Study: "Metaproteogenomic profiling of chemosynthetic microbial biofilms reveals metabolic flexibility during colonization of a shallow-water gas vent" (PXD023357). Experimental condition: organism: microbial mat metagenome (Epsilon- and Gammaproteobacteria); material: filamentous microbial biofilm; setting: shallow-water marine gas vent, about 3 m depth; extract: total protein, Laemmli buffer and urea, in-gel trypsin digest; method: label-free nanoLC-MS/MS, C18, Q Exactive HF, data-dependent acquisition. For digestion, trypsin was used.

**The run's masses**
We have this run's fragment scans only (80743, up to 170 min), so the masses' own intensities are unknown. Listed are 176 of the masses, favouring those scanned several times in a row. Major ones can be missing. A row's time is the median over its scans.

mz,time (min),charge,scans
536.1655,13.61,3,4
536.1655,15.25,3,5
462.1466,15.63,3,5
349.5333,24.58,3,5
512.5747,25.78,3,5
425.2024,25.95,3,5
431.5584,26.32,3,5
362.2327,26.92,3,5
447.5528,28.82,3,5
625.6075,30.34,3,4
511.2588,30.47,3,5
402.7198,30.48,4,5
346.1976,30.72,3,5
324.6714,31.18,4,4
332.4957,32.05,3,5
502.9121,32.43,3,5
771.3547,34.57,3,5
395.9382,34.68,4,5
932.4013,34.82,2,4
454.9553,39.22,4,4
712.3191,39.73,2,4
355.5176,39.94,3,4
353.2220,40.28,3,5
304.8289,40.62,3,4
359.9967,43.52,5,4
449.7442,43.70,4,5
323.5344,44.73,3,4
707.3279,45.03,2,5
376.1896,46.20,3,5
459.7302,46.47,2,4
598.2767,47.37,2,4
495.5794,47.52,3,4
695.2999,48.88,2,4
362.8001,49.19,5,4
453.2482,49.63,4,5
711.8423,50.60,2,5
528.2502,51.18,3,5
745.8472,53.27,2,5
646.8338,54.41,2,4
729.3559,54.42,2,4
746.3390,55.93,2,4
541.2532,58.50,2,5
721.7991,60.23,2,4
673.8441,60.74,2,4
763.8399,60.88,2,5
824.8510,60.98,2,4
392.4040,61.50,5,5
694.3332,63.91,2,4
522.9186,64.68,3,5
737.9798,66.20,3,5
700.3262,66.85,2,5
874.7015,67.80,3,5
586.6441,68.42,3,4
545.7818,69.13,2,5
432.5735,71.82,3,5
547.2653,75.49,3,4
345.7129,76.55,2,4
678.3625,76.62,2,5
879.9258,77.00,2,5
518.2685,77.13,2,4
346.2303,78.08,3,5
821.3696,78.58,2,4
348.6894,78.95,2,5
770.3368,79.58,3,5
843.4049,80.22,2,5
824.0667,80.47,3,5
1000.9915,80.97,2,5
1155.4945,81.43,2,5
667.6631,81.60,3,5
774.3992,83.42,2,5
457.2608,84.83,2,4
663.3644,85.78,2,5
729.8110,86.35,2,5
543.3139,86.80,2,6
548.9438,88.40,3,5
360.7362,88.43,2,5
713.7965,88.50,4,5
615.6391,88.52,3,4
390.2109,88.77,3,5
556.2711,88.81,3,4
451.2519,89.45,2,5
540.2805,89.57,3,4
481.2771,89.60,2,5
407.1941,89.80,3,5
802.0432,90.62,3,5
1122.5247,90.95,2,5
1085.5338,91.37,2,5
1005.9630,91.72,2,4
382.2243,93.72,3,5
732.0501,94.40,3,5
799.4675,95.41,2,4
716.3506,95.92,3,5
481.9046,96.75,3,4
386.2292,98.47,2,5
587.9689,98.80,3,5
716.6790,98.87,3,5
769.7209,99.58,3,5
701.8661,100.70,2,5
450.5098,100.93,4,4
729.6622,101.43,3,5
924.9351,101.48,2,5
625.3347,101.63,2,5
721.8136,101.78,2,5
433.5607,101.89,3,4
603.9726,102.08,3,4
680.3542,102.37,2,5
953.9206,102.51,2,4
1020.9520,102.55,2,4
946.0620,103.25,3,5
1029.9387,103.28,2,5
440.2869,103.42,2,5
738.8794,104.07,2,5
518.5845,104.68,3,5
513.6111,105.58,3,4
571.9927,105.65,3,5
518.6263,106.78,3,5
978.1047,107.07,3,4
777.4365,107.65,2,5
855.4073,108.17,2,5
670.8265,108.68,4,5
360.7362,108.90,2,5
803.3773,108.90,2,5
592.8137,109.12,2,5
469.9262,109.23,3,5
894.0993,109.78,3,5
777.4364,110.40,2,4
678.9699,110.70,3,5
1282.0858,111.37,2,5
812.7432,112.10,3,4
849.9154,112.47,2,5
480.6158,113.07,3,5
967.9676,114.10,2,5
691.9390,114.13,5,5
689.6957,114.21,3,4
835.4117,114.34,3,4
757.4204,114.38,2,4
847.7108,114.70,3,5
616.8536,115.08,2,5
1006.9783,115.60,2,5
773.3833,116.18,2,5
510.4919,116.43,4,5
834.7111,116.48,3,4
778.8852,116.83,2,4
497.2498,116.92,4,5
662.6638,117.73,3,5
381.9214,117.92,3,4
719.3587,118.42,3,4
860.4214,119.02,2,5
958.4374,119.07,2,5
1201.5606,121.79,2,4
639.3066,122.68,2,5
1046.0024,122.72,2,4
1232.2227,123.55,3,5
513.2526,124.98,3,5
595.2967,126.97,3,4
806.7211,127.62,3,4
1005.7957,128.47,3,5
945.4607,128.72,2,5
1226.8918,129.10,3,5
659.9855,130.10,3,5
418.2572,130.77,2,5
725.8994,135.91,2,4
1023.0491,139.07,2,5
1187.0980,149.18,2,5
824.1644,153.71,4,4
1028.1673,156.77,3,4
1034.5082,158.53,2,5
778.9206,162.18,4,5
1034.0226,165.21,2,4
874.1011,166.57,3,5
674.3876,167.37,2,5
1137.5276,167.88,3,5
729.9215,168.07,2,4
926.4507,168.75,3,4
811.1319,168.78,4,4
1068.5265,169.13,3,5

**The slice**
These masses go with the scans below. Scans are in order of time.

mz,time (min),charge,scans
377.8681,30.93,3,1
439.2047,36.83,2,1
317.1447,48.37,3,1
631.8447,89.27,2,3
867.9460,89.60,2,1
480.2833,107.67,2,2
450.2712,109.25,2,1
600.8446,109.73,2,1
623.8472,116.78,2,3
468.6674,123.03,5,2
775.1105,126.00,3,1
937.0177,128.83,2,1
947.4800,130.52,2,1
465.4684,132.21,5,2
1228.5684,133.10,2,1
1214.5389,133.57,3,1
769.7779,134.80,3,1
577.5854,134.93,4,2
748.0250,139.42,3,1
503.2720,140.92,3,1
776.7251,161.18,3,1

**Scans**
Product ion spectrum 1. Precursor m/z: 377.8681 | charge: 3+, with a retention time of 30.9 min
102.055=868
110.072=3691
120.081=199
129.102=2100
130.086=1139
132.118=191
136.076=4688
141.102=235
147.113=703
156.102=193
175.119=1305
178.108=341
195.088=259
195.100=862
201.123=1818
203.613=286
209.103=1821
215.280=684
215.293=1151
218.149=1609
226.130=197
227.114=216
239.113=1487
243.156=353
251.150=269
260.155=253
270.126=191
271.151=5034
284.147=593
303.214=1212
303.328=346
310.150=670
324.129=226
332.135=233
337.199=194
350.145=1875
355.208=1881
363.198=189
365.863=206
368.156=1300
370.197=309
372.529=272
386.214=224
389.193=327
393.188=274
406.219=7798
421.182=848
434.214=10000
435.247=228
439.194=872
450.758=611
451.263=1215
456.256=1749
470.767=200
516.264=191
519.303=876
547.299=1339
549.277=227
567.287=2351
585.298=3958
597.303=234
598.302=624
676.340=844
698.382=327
Leading candidate: RNYIETHAK
Reliability: 99%
Peak annotations: 102.055 = imm(E), 110.072 = imm(H), 129.102 = y(1)-18, 130.086 = y(1)-17, 136.076 = imm(Y), 147.113 = y(1), 178.108 = y(3)^2+, 201.123 = y(2)-17, 209.103 = internal HA, 218.149 = y(2), 239.113 = internal TH, 243.156 = a(2), 271.151 = b(2), 284.147 = y(5)-18^2+, 310.150 = internal THA, 337.199 = y(3)-18, 350.145 = internal ETH-18, 355.208 = y(3), 368.156 = internal ETH, 389.193 = b(6)^2+, 406.219 = a(3), 434.214 = b(3), 439.194 = internal ETHA, 456.256 = y(4), 519.303 = a(4), 547.299 = b(4), 567.287 = y(5)-18, 585.298 = y(5), 676.340 = b(5), 698.382 = y(6)

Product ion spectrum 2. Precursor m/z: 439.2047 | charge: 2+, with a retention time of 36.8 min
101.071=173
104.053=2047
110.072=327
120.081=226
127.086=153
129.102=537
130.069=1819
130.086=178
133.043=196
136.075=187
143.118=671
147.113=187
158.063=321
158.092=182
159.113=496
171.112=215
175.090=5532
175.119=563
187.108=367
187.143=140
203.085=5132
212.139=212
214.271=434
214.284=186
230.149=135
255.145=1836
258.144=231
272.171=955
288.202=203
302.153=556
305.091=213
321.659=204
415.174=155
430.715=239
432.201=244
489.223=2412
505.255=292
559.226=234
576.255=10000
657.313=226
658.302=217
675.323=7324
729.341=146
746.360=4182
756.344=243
Leading candidate: MAVSGC[+57.0215]PR
Reliability: 99%
Peak annotations: 104.053 = imm(M), 133.043 = imm(C(cam)), 143.118 = internal AV-28, 158.092 = y(1)-17, 159.113 = internal VS-28, 171.112 = internal AV, 175.090 = a(2), 175.119 = y(1), 187.108 = internal VS, 203.085 = b(2), 255.145 = y(2)-17, 258.144 = internal AVS, 272.171 = y(2), 302.153 = b(3), 305.091 = internal SGC[+57.0215], 415.174 = y(3)-17, 432.201 = y(3), 489.223 = y(4), 559.226 = y(5)-17, 576.255 = y(5), 657.313 = y(6)-18, 658.302 = y(6)-17, 675.323 = y(6), 729.341 = y(7)-17, 746.360 = y(7)

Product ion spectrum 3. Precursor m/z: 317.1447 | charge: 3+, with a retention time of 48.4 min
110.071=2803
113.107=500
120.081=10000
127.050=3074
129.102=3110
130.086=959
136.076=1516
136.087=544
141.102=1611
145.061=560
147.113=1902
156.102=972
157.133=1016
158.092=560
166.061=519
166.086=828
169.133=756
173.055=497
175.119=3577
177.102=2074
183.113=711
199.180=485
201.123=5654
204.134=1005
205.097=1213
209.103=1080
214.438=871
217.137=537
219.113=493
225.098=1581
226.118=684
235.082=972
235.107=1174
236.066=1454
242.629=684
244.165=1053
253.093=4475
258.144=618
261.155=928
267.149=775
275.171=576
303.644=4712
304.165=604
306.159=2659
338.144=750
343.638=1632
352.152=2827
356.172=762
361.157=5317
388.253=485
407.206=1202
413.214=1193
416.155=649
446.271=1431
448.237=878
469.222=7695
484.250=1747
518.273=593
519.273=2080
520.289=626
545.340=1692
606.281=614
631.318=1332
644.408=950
Leading candidate: DIDHYMR
Reliability: 99%
Peak annotations: 110.071 = imm(H), 136.076 = imm(Y), 158.092 = y(1)-17, 175.119 = y(1), 201.123 = a(2), 303.644 = y(4)^2+, 306.159 = y(2), 352.152 = y(5)-18^2+, 361.157 = y(5)^2+, 416.155 = internal DHY, 469.222 = y(3), 606.281 = y(4)

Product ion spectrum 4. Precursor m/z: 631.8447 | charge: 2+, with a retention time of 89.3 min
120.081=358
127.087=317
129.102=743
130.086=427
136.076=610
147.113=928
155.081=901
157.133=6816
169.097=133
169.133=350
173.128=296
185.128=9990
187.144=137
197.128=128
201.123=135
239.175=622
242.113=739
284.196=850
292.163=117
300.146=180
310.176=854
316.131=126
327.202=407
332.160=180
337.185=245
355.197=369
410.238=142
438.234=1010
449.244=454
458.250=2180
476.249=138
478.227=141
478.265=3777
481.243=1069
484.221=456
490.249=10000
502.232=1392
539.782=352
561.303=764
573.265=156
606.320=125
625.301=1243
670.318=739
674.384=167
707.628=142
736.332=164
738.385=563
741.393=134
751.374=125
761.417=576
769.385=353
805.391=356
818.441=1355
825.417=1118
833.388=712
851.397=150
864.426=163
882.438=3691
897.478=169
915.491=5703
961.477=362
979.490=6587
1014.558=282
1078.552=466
Leading candidate: AIVPGSIM[+15.9949]PAYK
Reliability: 99%
Peak annotations: 127.087 = internal PG-28, 129.102 = y(1)-18, 130.086 = y(1)-17, 136.076 = imm(Y), 147.113 = y(1), 155.081 = internal PG, 157.133 = a(2), 169.097 = internal PA, 169.133 = internal VP-28, 173.128 = internal SI-28, 185.128 = b(2), 197.128 = internal VP, 201.123 = internal SI, 242.113 = internal PGS, 284.196 = b(3), 292.163 = y(2)-18, 310.176 = y(2), 316.131 = internal M[+15.9949]PA, 332.160 = internal PAY, 355.197 = internal PGSI, 458.250 = y(9)-64^2+, 478.265 = y(4), 481.243 = y(9)-18^2+, 490.249 = y(9)^2+, 502.232 = internal PGSIM[+15.9949], 539.782 = y(10)^2+, 561.303 = y(5)-64, 625.301 = y(5), 674.384 = y(6)-64, 738.385 = y(6), 761.417 = y(7)-64, 818.441 = y(8)-64, 825.417 = y(7), 864.426 = y(8)-18, 882.438 = y(8), 915.491 = y(9)-64, 961.477 = y(9)-18, 979.490 = y(9), 1014.558 = y(10)-64, 1078.552 = y(10)

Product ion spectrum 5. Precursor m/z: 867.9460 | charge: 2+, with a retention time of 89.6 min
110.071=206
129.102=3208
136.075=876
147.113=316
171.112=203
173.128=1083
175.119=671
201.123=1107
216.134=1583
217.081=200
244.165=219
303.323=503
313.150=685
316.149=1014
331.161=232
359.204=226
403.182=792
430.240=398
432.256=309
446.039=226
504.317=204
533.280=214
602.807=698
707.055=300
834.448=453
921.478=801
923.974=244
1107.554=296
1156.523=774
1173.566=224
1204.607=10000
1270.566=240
Leading candidate: SLDSKPWSAAYVAPSR
Reliability: 99%
Peak annotations: 136.075 = imm(Y), 171.112 = internal VA, 173.128 = a(2), 175.119 = y(1), 201.123 = b(2), 216.134 = internal SK, 313.150 = internal DSK-18, 316.149 = b(3), 331.161 = internal DSK, 359.204 = y(3), 403.182 = b(4), 430.240 = y(4), 602.807 = y(11)^2+, 834.448 = y(8), 921.478 = y(9), 1107.554 = y(10), 1204.607 = y(11)

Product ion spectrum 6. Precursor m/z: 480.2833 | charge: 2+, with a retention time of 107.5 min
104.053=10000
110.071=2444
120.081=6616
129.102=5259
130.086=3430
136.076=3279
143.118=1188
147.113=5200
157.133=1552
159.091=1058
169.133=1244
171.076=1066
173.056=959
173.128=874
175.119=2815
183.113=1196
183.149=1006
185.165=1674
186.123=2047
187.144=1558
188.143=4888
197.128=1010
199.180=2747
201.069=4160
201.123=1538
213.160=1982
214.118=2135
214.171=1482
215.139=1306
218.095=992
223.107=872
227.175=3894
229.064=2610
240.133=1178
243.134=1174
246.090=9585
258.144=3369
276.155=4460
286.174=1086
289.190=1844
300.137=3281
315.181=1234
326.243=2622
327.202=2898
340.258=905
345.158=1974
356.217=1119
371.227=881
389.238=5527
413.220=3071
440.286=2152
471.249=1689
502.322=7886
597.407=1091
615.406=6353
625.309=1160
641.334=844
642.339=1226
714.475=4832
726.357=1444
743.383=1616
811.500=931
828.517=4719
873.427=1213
Leading candidate: MNVILLEK
Reliability: 99%
Peak annotations: 104.053 = imm(M), 129.102 = y(1)-18, 130.086 = y(1)-17, 147.113 = y(1), 185.165 = internal VI-28, 186.123 = internal NV-28, 199.180 = internal IL-28, 213.160 = internal VI, 214.118 = internal NV, 215.139 = internal LE-28, 218.095 = a(2), 227.175 = internal IL, 229.064 = b(2)-17, 243.134 = internal LE, 246.090 = b(2), 258.144 = y(2)-18, 276.155 = y(2), 326.243 = internal VIL, 327.202 = internal NVI, 340.258 = internal ILL, 345.158 = b(3), 356.217 = internal LLE, 371.227 = y(3)-18, 389.238 = y(3), 440.286 = internal NVIL, 502.322 = y(4), 615.406 = y(5), 714.475 = y(6), 828.517 = y(7)

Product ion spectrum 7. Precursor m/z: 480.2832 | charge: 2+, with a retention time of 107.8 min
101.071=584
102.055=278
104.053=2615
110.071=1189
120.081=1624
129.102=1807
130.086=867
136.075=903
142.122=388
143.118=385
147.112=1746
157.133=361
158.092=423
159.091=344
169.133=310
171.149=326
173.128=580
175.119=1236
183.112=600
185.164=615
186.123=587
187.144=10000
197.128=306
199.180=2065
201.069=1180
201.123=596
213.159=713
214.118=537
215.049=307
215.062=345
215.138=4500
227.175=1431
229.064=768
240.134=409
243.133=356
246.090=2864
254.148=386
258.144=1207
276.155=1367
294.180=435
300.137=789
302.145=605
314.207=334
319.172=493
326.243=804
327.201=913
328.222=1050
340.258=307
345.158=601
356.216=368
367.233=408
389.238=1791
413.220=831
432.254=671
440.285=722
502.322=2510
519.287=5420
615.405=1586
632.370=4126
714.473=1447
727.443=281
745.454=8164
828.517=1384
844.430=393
Same precursor as scan 6 and at about the same time. The peaks in common include that scan's b(3), y(1), y(2), y(3), y(4), y(5), y(6) and y(7).
Leading candidate: MNVILLEK
Reliability: 99%
Peak annotations: 102.055 = imm(E), 104.053 = imm(M), 129.102 = y(1)-18, 130.086 = y(1)-17, 147.112 = y(1), 229.064 = b(2)-17, 246.090 = b(2), 258.144 = y(2)-18, 276.155 = y(2), 326.243 = internal VIL, 327.201 = internal NVI, 340.258 = internal ILL, 345.158 = b(3), 356.216 = internal LLE, 389.238 = y(3), 440.285 = internal NVIL, 502.322 = y(4), 615.405 = y(5), 714.473 = y(6), 828.517 = y(7)

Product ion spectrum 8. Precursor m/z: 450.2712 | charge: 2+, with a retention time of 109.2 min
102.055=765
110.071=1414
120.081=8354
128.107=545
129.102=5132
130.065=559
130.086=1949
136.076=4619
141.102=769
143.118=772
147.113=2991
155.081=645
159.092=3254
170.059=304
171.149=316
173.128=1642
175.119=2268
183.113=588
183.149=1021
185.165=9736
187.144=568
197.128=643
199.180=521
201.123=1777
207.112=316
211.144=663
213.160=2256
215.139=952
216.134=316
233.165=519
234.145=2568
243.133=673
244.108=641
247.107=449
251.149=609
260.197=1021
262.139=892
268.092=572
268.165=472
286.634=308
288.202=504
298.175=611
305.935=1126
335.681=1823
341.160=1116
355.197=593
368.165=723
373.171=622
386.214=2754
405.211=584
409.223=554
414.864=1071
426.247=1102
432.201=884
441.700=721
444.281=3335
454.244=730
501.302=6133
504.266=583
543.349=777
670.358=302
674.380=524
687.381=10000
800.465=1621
Leading candidate: VLWGPLSK
Reliability: 95%
Peak annotations: 129.102 = y(1)-18, 130.086 = y(1)-17, 147.113 = y(1), 155.081 = internal GP, 159.092 = imm(W), 173.128 = internal LS-28, 183.113 = internal LS-18, 183.149 = internal PL-28, 185.165 = a(2), 201.123 = internal LS, 211.144 = internal PL, 213.160 = b(2), 216.134 = y(2)-18, 234.145 = y(2), 244.108 = internal WG, 268.165 = internal GPL, 298.175 = internal PLS, 335.681 = y(6)-17^2+, 341.160 = internal WGP, 355.197 = internal GPLS, 444.281 = y(4), 454.244 = internal LWGP, 501.302 = y(5), 670.358 = y(6)-17, 687.381 = y(6), 800.465 = y(7)

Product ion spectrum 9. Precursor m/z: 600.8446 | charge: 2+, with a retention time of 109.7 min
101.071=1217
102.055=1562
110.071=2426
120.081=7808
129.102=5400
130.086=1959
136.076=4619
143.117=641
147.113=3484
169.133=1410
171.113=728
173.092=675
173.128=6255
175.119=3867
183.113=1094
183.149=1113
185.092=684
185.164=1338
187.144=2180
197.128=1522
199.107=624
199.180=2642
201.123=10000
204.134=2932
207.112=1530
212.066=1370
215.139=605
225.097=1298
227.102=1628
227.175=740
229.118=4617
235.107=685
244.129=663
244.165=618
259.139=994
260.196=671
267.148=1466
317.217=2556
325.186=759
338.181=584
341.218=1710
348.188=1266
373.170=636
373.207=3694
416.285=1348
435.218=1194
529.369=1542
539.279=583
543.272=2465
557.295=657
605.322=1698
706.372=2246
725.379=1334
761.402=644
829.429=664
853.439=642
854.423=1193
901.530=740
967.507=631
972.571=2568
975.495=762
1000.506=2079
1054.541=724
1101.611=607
Leading candidate: VEAGDSILVLGK
Reliability: 99%
Peak annotations: 102.055 = imm(E), 129.102 = y(1)-18, 130.086 = y(1)-17, 147.113 = y(1), 201.123 = a(2), 204.134 = y(2), 229.118 = b(2), 317.217 = y(3), 373.170 = internal GDSI, 416.285 = y(4), 529.369 = y(5), 901.530 = y(9), 972.571 = y(10), 1101.611 = y(11)

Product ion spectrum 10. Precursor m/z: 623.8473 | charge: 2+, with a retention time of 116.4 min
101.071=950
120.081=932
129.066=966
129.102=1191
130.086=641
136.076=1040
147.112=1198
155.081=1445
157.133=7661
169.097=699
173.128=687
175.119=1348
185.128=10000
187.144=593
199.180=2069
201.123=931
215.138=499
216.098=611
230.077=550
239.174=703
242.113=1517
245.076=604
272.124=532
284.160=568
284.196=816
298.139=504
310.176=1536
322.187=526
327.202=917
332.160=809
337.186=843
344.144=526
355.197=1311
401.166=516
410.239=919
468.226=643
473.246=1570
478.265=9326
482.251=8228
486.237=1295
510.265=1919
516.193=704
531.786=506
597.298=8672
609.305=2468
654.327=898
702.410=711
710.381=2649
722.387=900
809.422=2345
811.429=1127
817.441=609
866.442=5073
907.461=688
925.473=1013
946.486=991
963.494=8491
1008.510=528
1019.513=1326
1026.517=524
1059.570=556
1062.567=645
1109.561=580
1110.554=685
Compared with scan 4, the neutral mass is about 15.99 Da lighter. Shared peaks include scan 4's b(2), b(3), y(1), y(2) and y(4). Shifted by that mass: that scan's y(5) to 609.305, y(6) to 722.387, y(7) to 809.422, y(8) to 866.442, y(9) to 963.494.
Leading candidate: AIVPGSIMPAYK
Reliability: 99%
Peak annotations: 129.102 = y(1)-18, 130.086 = y(1)-17, 136.076 = imm(Y), 147.112 = y(1), 155.081 = internal PG, 157.133 = a(2), 169.097 = internal PA, 173.128 = internal SI-28, 185.128 = b(2), 201.123 = internal SI, 242.113 = internal PGS, 284.196 = b(3), 310.176 = y(2), 332.160 = internal PAY, 355.197 = internal PGSI, 473.246 = y(9)-18^2+, 478.265 = y(4), 482.251 = y(9)^2+, 486.237 = internal PGSIM, 531.786 = y(10)^2+, 609.305 = y(5), 722.387 = y(6), 809.422 = y(7), 866.442 = y(8), 963.494 = y(9), 1062.567 = y(10)

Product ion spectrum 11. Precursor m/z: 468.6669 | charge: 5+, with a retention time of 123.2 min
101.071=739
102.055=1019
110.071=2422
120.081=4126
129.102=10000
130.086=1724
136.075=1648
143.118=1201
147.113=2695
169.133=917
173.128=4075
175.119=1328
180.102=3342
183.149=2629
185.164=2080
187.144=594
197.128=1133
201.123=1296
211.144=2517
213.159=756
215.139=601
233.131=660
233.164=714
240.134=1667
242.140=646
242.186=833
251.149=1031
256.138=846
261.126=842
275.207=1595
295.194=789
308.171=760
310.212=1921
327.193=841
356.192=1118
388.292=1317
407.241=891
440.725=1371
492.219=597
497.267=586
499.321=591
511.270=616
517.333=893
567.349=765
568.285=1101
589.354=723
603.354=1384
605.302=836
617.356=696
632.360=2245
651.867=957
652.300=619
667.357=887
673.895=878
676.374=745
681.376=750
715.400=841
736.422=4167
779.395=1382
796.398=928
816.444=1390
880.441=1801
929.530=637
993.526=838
Leading candidate: LM[+15.9949]IHGLVEKPIVLTM[+15.9949]DELKK
Reliability: 99%
Peak annotations: 102.055 = imm(E), 110.071 = imm(H), 129.102 = y(1)-18, 130.086 = y(1)-17, 147.113 = y(1), 197.128 = b(2)-64, 233.131 = a(2), 256.138 = b(4)^2+, 261.126 = b(2), 275.207 = y(2), 308.171 = y(5)-17^2+, 310.212 = b(3)-64, 388.292 = y(3), 407.241 = internal HGLV, 440.725 = y(7)^2+, 497.267 = y(8)^2+, 499.321 = y(4)-18, 511.270 = b(4), 517.333 = y(4), 568.285 = b(5), 632.360 = y(5), 651.867 = y(11)^2+, 673.895 = b(12)^2+, 681.376 = b(6), 715.400 = y(6)-64, 779.395 = y(6), 816.444 = y(7)-64, 880.441 = y(7), 929.530 = y(8)-64, 993.526 = y(8)

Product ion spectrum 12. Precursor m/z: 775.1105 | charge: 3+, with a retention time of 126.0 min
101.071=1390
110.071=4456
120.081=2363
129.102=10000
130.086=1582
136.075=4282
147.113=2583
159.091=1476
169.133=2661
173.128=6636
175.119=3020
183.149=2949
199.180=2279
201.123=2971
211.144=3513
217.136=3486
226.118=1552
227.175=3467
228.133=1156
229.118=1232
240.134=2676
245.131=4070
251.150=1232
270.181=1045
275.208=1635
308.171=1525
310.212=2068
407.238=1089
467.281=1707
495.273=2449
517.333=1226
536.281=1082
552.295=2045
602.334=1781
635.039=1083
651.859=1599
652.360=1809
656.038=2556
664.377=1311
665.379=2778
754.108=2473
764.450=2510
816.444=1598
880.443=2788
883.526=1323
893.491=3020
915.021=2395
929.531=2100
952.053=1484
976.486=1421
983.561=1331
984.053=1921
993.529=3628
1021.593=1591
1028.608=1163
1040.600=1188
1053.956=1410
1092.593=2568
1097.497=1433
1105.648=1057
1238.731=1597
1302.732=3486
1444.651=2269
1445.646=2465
Against scan 11, this peptide measures about 15.99 Da lighter. Recurring here: scan 11's y(1), y(2), y(4), y(7) and y(8). Shifted by that mass: that scan's b(2) to 245.131, b(4) to 495.273, b(5) to 552.295, b(6) to 665.379.
Leading candidate: LMIHGLVEKPIVLTM[+15.9949]DELKK
Reliability: 99%
Peak annotations: 110.071 = imm(H), 129.102 = y(1)-18, 130.086 = y(1)-17, 147.113 = y(1), 217.136 = a(2), 245.131 = b(2), 270.181 = internal GLV, 275.208 = y(2), 308.171 = y(5)-17^2+, 310.212 = internal PIV, 407.238 = internal HGLV, 467.281 = a(4), 495.273 = b(4), 517.333 = y(4), 552.295 = b(5), 656.038 = y(17)^3+, 665.379 = b(6), 764.450 = b(7), 816.444 = y(7)-64, 880.443 = y(7), 893.491 = b(8), 915.021 = y(16)^2+, 929.531 = y(8)-64, 983.561 = y(17)^2+, 993.529 = y(8), 1021.593 = b(9), 1092.593 = y(9), 1238.731 = y(11)-64, 1302.732 = y(11)

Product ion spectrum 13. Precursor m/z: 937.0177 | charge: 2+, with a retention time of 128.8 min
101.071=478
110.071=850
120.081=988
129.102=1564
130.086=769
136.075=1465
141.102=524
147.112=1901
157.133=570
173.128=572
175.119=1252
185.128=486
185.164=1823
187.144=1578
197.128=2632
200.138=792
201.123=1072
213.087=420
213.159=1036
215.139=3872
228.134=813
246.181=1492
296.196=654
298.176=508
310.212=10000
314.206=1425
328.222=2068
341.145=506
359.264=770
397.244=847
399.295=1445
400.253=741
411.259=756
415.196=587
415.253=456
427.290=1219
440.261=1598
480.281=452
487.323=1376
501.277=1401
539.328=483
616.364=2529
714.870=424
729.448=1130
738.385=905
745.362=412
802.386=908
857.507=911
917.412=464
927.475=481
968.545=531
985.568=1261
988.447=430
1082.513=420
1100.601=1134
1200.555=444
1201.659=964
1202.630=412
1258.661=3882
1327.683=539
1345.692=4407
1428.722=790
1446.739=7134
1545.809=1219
Leading candidate: LTLVTSGTEQQVEQIVK
Reliability: 99%
Peak annotations: 101.071 = imm(Q), 129.102 = y(1)-18, 130.086 = y(1)-17, 147.112 = y(1), 173.128 = internal VT-28, 185.164 = internal LV-28, 187.144 = a(2), 197.128 = b(2)-18, 200.138 = internal QV-28, 201.123 = internal VT, 213.159 = internal LV, 215.139 = b(2), 228.134 = internal QV, 246.181 = y(2), 296.196 = internal TLV-18, 310.212 = b(3)-18, 314.206 = internal TLV, 328.222 = b(3), 359.264 = y(3), 399.295 = a(4), 415.253 = internal TLVT, 427.290 = b(4), 487.323 = y(4), 616.364 = y(5), 714.870 = y(13)-18^2+, 1100.601 = y(9), 1258.661 = y(11), 1327.683 = y(12)-18, 1345.692 = y(12), 1428.722 = y(13)-18, 1446.739 = y(13), 1545.809 = y(14)

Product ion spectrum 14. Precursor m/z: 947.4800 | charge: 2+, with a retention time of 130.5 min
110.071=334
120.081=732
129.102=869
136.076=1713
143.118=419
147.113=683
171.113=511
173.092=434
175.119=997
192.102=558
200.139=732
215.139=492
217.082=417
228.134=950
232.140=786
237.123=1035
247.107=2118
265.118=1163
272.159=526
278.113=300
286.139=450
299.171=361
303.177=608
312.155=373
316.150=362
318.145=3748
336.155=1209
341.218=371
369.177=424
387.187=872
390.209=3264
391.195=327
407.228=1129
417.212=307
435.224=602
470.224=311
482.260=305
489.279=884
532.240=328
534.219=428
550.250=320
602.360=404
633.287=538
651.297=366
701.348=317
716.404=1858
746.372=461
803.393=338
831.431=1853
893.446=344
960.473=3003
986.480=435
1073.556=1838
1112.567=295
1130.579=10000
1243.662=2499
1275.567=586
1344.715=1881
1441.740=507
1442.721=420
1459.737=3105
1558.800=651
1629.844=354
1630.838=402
Leading candidate: YTAVDTLGLEGNLVS[+27.9949]TGR
Reliability: 50%
Next best: YTAVDTLGLEGNLVST[+27.9949]GR (confidence 35%); another sequence or form (confidence 15%)
Peak annotations (best match): 136.076 = imm(Y), 143.118 = internal AV-28, 171.113 = internal AV, 173.092 = internal TA, 175.119 = y(1), 200.139 = internal NL-28, 215.139 = internal TL, 217.082 = internal DT, 228.134 = internal NL, 232.140 = y(2), 237.123 = a(2), 247.107 = b(2)-18, 265.118 = b(2), 272.159 = internal TAV, 286.139 = internal AVD, 316.150 = internal VDT, 318.145 = b(3)-18, 336.155 = b(3), 387.187 = internal TAVD, 407.228 = a(4), 417.212 = b(4)-18, 435.224 = b(4), 532.240 = b(5)-18, 550.250 = b(5), 633.287 = b(6)-18, 651.297 = b(6), 746.372 = b(7)-18, 803.393 = b(8)-18, 831.431 = y(8), 960.473 = y(9), 1073.556 = y(10), 1112.567 = y(11)-18, 1130.579 = y(11), 1243.662 = y(12), 1344.715 = y(13), 1442.721 = y(14)-17, 1459.737 = y(14), 1558.800 = y(15), 1629.844 = y(16), 1630.838 = y(16) M+1

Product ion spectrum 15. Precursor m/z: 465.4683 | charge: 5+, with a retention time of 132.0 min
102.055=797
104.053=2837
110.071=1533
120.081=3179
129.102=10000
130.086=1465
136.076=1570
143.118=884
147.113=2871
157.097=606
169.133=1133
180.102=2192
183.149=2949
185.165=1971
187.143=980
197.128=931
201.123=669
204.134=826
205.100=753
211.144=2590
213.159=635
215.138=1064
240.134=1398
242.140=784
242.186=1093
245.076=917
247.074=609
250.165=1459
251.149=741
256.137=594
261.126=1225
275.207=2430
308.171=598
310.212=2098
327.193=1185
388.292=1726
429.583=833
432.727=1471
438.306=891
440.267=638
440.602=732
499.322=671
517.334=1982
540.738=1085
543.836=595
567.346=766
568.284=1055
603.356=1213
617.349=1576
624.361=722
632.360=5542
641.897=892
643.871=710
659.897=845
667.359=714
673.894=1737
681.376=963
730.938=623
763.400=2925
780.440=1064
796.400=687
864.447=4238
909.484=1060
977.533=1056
The same neutral mass as scan 12, at another charge, but 6 min later. A modification may sit on another residue here, which would move the fragments between the two sites. The peaks in common include scan 12's y(1), y(2) and y(4).
Leading candidate: LM[+15.9949]IHGLVEKPIVLTMDELKK
Reliability: 99%
Peak annotations: 102.055 = imm(E), 104.053 = imm(M), 110.071 = imm(H), 129.102 = y(1)-18, 130.086 = y(1)-17, 147.113 = y(1), 183.149 = internal PI-28, 185.165 = internal LV-28, 187.143 = internal LT-28, 197.128 = b(2)-64, 211.144 = internal PI, 213.159 = internal LV, 215.138 = internal LT, 242.186 = internal LK, 245.076 = internal DE, 247.074 = internal MD, 250.165 = y(4)-18^2+, 251.149 = internal IH, 256.137 = b(4)^2+, 261.126 = b(2), 275.207 = y(2), 308.171 = y(5)-17^2+, 310.212 = b(3)-64, 388.292 = y(3), 429.583 = y(11)^3+, 432.727 = y(7)^2+, 438.306 = internal KPIV, 499.322 = y(4)-18, 517.334 = y(4), 624.361 = b(11)^2+, 632.360 = y(5), 643.871 = y(11)^2+, 673.894 = b(12)^2+, 681.376 = b(6), 763.400 = y(6), 780.440 = b(7), 864.447 = y(7), 909.484 = b(8), 977.533 = y(8)

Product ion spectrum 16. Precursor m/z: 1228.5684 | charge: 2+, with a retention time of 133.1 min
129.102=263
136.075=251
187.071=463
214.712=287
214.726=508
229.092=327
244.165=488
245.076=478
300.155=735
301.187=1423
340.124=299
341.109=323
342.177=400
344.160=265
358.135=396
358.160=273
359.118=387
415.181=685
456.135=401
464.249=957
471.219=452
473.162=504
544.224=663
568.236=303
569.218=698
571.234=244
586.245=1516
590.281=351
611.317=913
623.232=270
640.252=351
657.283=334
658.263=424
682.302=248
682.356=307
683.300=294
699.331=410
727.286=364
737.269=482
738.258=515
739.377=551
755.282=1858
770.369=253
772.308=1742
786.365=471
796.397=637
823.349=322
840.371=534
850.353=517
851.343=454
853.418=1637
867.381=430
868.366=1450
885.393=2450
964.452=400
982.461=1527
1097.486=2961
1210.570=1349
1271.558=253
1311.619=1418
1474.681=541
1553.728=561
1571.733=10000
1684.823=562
Leading candidate: DALDENNLPYTIDEGGGAFYGPK
Reliability: 99%
Peak annotations: 129.102 = y(1)-18, 136.075 = imm(Y), 187.071 = b(2), 229.092 = internal NN, 244.165 = y(2), 245.076 = internal DE, 300.155 = b(3), 301.187 = y(3), 340.124 = internal ENN-18, 341.109 = internal DEN-18, 342.177 = internal NNL, 358.135 = internal ENN, 358.160 = internal LDE, 359.118 = internal DEN, 415.181 = b(4), 464.249 = y(4), 471.219 = internal ENNL, 473.162 = internal DENN, 544.224 = b(5), 590.281 = internal PYTID, 611.317 = y(5), 640.252 = b(6)-18, 658.263 = b(6), 682.356 = y(6), 739.377 = y(7), 755.282 = b(7)-17, 772.308 = b(7), 786.365 = y(15)^2+, 796.397 = y(8), 853.418 = y(9), 867.381 = b(8)-18, 868.366 = b(8)-17, 885.393 = b(8), 1097.486 = y(11), 1210.570 = y(12), 1311.619 = y(13), 1553.728 = y(15)-18, 1571.733 = y(15), 1684.823 = y(16)

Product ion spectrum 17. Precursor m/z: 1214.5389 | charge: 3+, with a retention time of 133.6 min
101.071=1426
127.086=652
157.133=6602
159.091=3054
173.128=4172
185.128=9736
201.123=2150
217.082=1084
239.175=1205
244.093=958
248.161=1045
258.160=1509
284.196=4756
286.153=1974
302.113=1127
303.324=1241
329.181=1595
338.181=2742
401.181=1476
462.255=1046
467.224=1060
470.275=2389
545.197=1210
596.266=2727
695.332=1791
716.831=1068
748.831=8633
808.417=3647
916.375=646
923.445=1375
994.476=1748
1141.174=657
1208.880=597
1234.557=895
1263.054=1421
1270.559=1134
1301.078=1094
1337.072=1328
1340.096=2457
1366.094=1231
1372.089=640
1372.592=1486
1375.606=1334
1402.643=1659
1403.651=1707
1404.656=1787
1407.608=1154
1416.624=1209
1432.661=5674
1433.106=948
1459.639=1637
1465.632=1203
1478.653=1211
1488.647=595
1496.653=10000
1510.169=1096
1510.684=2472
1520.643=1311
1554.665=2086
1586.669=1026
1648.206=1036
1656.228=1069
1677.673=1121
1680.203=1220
Leading candidate: AIVWDQDAAM[+15.9949]GSNYHVEEIPEDMVEISET[+27.9949]YR
Reliability: 40%
Next best: another sequence or form (confidence 60%)
Peak annotations: 101.071 = imm(Q), 157.133 = a(2), 159.091 = imm(W), 173.128 = internal IS-28, 185.128 = b(2), 201.123 = internal IS, 217.082 = internal SE, 244.093 = internal DQ, 258.160 = internal VW-28, 284.196 = b(3), 286.153 = internal VW, 302.113 = internal WD, 338.181 = y(2), 401.181 = internal VWD, 467.224 = y(3), 470.275 = b(4), 545.197 = internal WDQD, 596.266 = y(4), 748.831 = y(12)^2+, 1234.557 = y(20)^2+, 1263.054 = y(21)^2+, 1270.559 = y(10), 1340.096 = y(23)-64^2+, 1372.089 = y(23)^2+, 1372.592 = y(23)^2+ M+1, 1375.606 = y(24)-64^2+, 1407.608 = y(24)^2+, 1478.653 = y(12)-18, 1496.653 = y(12), 1520.643 = b(14)-18, 1554.665 = y(27)-64^2+, 1586.669 = y(27)^2+

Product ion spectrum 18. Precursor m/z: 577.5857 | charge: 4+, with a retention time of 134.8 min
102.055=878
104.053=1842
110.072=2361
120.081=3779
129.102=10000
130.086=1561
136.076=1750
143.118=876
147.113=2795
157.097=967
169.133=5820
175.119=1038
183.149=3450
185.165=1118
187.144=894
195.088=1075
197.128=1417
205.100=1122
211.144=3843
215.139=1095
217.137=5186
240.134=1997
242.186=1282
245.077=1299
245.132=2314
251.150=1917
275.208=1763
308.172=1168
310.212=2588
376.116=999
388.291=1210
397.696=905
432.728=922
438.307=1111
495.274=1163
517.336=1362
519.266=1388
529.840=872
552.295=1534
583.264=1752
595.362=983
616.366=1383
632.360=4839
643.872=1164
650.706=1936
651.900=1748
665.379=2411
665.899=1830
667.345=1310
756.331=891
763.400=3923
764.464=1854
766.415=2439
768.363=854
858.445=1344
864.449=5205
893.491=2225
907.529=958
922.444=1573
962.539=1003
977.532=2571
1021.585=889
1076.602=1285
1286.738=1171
Against scan 15, the neutral mass is about 15.99 Da lighter. The peaks in common include that scan's y(3), y(4), y(5), y(6), y(7), y(7)^2+, y(8) and y(11)^2+. Moved by the same mass, divided by the ion's charge: scan 15's b(2) to 245.132, b(6) to 665.379, b(8) to 893.491, b(11)^2+ to 616.366, b(12)^2+ to 665.899.
Leading candidate: LMIHGLVEKPIVLTMDELKK
Reliability: 99%
Peak annotations: 102.055 = imm(E), 104.053 = imm(M), 110.072 = imm(H), 129.102 = y(1)-18, 130.086 = y(1)-17, 147.113 = y(1), 183.149 = internal PI-28, 187.144 = internal LT-28, 195.088 = internal HG, 197.128 = internal LT-18, 211.144 = internal PI, 215.139 = internal LT, 217.137 = a(2), 242.186 = internal LK, 245.077 = internal DE, 245.132 = b(2), 251.150 = internal IH, 275.208 = y(2), 308.172 = y(5)-17^2+, 310.212 = internal PIV, 376.116 = internal MDE, 388.291 = y(3), 432.728 = y(7)^2+, 438.307 = internal KPIV, 495.274 = b(4), 517.336 = y(4), 552.295 = b(5), 616.366 = b(11)^2+, 632.360 = y(5), 643.872 = y(11)^2+, 650.706 = y(17)^3+, 665.379 = b(6), 665.899 = b(12)^2+, 763.400 = y(6), 864.449 = y(7), 893.491 = b(8), 977.532 = y(8), 1021.585 = b(9), 1076.602 = y(9), 1286.738 = y(11)

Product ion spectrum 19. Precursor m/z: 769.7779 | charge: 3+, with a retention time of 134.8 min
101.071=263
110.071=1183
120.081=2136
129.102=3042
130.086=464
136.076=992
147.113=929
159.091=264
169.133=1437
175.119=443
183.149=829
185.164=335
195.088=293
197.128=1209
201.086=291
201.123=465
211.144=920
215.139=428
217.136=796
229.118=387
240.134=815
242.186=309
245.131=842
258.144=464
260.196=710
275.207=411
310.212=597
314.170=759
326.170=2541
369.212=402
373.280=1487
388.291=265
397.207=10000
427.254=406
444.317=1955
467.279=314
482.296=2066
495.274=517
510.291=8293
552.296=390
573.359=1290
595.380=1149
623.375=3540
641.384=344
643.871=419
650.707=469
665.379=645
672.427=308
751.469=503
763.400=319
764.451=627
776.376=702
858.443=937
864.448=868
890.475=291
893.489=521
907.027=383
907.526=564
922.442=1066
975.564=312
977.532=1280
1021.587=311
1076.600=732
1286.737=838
Same neutral mass as scan 18, in a different charge state and at about the same time. Shared peaks include that scan's y(3), y(6), y(7), y(8), y(9), y(11), y(11)^2+ and y(17)^3+.
Leading candidate: LMIHGLVEKPIVLTMDELKK
Reliability: 99%
Peak annotations: 110.071 = imm(H), 129.102 = y(1)-18, 130.086 = y(1)-17, 147.113 = y(1), 217.136 = a(2), 245.131 = b(2), 275.207 = y(2), 388.291 = y(3), 467.279 = a(4), 495.274 = b(4), 552.296 = b(5), 643.871 = y(11)^2+, 650.707 = y(17)^3+, 665.379 = b(6), 763.400 = y(6), 764.451 = b(7), 864.448 = y(7), 893.489 = b(8), 907.027 = y(16)^2+, 907.526 = y(16)^2+ M+1, 975.564 = y(17)^2+, 977.532 = y(8), 1021.587 = b(9), 1076.600 = y(9), 1286.737 = y(11)

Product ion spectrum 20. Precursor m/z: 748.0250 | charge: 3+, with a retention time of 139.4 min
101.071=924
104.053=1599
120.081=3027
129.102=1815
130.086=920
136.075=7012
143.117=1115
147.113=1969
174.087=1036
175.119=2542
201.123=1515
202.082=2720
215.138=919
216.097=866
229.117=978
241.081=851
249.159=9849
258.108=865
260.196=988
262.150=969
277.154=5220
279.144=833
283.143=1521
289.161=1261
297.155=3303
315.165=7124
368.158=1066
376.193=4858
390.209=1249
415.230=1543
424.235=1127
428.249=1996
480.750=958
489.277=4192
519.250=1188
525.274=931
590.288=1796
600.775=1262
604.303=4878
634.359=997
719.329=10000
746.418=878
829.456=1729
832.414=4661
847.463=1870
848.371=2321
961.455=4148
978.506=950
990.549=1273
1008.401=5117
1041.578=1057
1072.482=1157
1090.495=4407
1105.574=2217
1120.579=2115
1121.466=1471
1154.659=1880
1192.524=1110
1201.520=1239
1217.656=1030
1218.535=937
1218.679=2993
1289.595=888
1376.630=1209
Leading candidate: NSIIYFGASAQEELDDISNR
Reliability: 99%
Peak annotations: 101.071 = imm(Q), 120.081 = imm(F), 136.075 = imm(Y), 174.087 = a(2), 175.119 = y(1), 201.123 = internal SI, 202.082 = b(2), 216.097 = internal GAS, 229.117 = internal LD, 249.159 = internal IY-28, 258.108 = internal QE, 277.154 = internal IY, 289.161 = y(2), 297.155 = b(3)-18, 315.165 = b(3), 368.158 = internal YFG, 376.193 = y(3), 428.249 = b(4), 489.277 = y(4), 600.775 = y(10)-18^2+, 604.303 = y(5), 719.329 = y(6), 832.414 = y(7), 961.455 = y(8), 1072.482 = y(9)-18, 1090.495 = y(9), 1201.520 = y(10)-17, 1289.595 = y(11), 1376.630 = y(12)

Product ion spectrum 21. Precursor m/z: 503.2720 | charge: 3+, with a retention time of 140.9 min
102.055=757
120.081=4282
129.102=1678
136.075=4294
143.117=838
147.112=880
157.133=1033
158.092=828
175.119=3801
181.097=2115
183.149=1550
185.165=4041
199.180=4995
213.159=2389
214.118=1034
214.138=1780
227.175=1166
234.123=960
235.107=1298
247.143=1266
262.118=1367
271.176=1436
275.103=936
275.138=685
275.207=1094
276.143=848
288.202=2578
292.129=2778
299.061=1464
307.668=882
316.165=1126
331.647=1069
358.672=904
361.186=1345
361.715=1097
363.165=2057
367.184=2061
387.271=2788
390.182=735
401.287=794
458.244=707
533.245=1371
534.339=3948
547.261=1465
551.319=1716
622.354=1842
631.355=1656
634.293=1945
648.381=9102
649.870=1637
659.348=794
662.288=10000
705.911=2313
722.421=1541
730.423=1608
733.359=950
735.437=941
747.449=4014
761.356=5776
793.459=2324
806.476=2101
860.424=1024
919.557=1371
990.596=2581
Leading candidate: DFRNEVVNFVLR
Reliability: 99%
Peak annotations: 102.055 = imm(E), 120.081 = imm(F), 158.092 = y(1)-17, 175.119 = y(1), 185.165 = internal VL-28, 213.159 = internal VL, 214.118 = internal VN, 234.123 = internal NF-28, 235.107 = a(2), 247.143 = internal FV, 262.118 = internal NF, 271.176 = y(2)-17, 288.202 = y(2), 331.647 = b(5)^2+, 361.186 = internal VNF, 387.271 = y(3), 533.245 = b(4), 534.339 = y(4), 547.261 = internal FRNE, 631.355 = y(5)-17, 634.293 = a(5), 648.381 = y(5), 662.288 = b(5), 730.423 = y(6)-17, 733.359 = a(6), 747.449 = y(6), 761.356 = b(6), 860.424 = b(7)

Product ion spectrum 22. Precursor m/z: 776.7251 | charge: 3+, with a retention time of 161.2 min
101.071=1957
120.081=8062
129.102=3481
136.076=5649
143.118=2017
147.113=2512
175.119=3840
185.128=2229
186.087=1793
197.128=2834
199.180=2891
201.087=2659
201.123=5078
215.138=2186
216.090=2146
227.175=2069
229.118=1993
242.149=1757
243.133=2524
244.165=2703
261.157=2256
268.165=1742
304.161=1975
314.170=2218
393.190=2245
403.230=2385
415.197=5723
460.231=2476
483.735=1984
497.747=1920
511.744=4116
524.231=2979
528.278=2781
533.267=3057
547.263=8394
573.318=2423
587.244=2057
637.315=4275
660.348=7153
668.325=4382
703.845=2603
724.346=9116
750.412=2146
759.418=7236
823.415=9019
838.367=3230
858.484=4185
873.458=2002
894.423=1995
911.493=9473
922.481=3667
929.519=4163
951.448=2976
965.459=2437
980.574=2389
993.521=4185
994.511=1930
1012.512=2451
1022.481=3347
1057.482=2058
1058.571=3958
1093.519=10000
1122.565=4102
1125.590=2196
Leading candidate: GQIGHC[+57.0215]LGAAGAIEAVVSLMAM[+15.9949]R
Reliability: 90%
Next best: GQIGHC[+57.0215]LGAAGAIEAVVSLM[+15.9949]AMR (confidence 5%)
Peak annotations (best match): 101.071 = imm(Q), 175.119 = y(1), 186.087 = b(2), 242.149 = internal LGA, 314.170 = internal AIE, 393.190 = y(3), 460.231 = y(4)-64, 511.744 = b(11)^2+, 524.231 = y(4), 547.263 = b(12)^2+, 573.318 = y(5)-64, 637.315 = y(5), 660.348 = y(6)-64, 668.325 = b(14)^2+, 703.845 = b(15)^2+, 724.346 = y(6), 759.418 = y(7)-64, 823.415 = y(7), 858.484 = y(8)-64, 894.423 = b(9), 922.481 = y(8), 929.519 = y(9)-64, 965.459 = b(10), 993.521 = y(9), 1022.481 = b(11), 1058.571 = y(10)-64, 1093.519 = b(12), 1122.565 = y(10)

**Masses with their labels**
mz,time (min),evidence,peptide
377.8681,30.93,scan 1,RNYIETHAK
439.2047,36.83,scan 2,MAVSGC[+57.0215]PR
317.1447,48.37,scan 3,DIDHYMR
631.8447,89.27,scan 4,AIVPGSIM[+15.9949]PAYK
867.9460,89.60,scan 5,SLDSKPWSAAYVAPSR
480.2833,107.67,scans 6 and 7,MNVILLEK
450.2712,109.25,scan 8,VLWGPLSK
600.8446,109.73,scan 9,VEAGDSILVLGK
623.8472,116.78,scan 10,AIVPGSIMPAYK
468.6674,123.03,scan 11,LM[+15.9949]IHGLVEKPIVLTM[+15.9949]DELKK
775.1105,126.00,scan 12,LMIHGLVEKPIVLTM[+15.9949]DELKK
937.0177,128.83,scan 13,LTLVTSGTEQQVEQIVK
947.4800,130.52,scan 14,YTAVDTLGLEGNLVS[+27.9949]TGR (site uncertain)
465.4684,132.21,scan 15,LM[+15.9949]IHGLVEKPIVLTMDELKK
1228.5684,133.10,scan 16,DALDENNLPYTIDEGGGAFYGPK
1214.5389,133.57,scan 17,AIVWDQDAAM[+15.9949]GSNYHVEEIPEDMVEISET[+27.9949]YR (only a guess)
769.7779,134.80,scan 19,LMIHGLVEKPIVLTMDELKK
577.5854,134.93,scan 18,LMIHGLVEKPIVLTMDELKK
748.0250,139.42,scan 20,NSIIYFGASAQEELDDISNR
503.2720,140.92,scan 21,DFRNEVVNFVLR
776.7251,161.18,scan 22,GQIGHC[+57.0215]LGAAGAIEAVVSLMAM[+15.9949]R (site uncertain)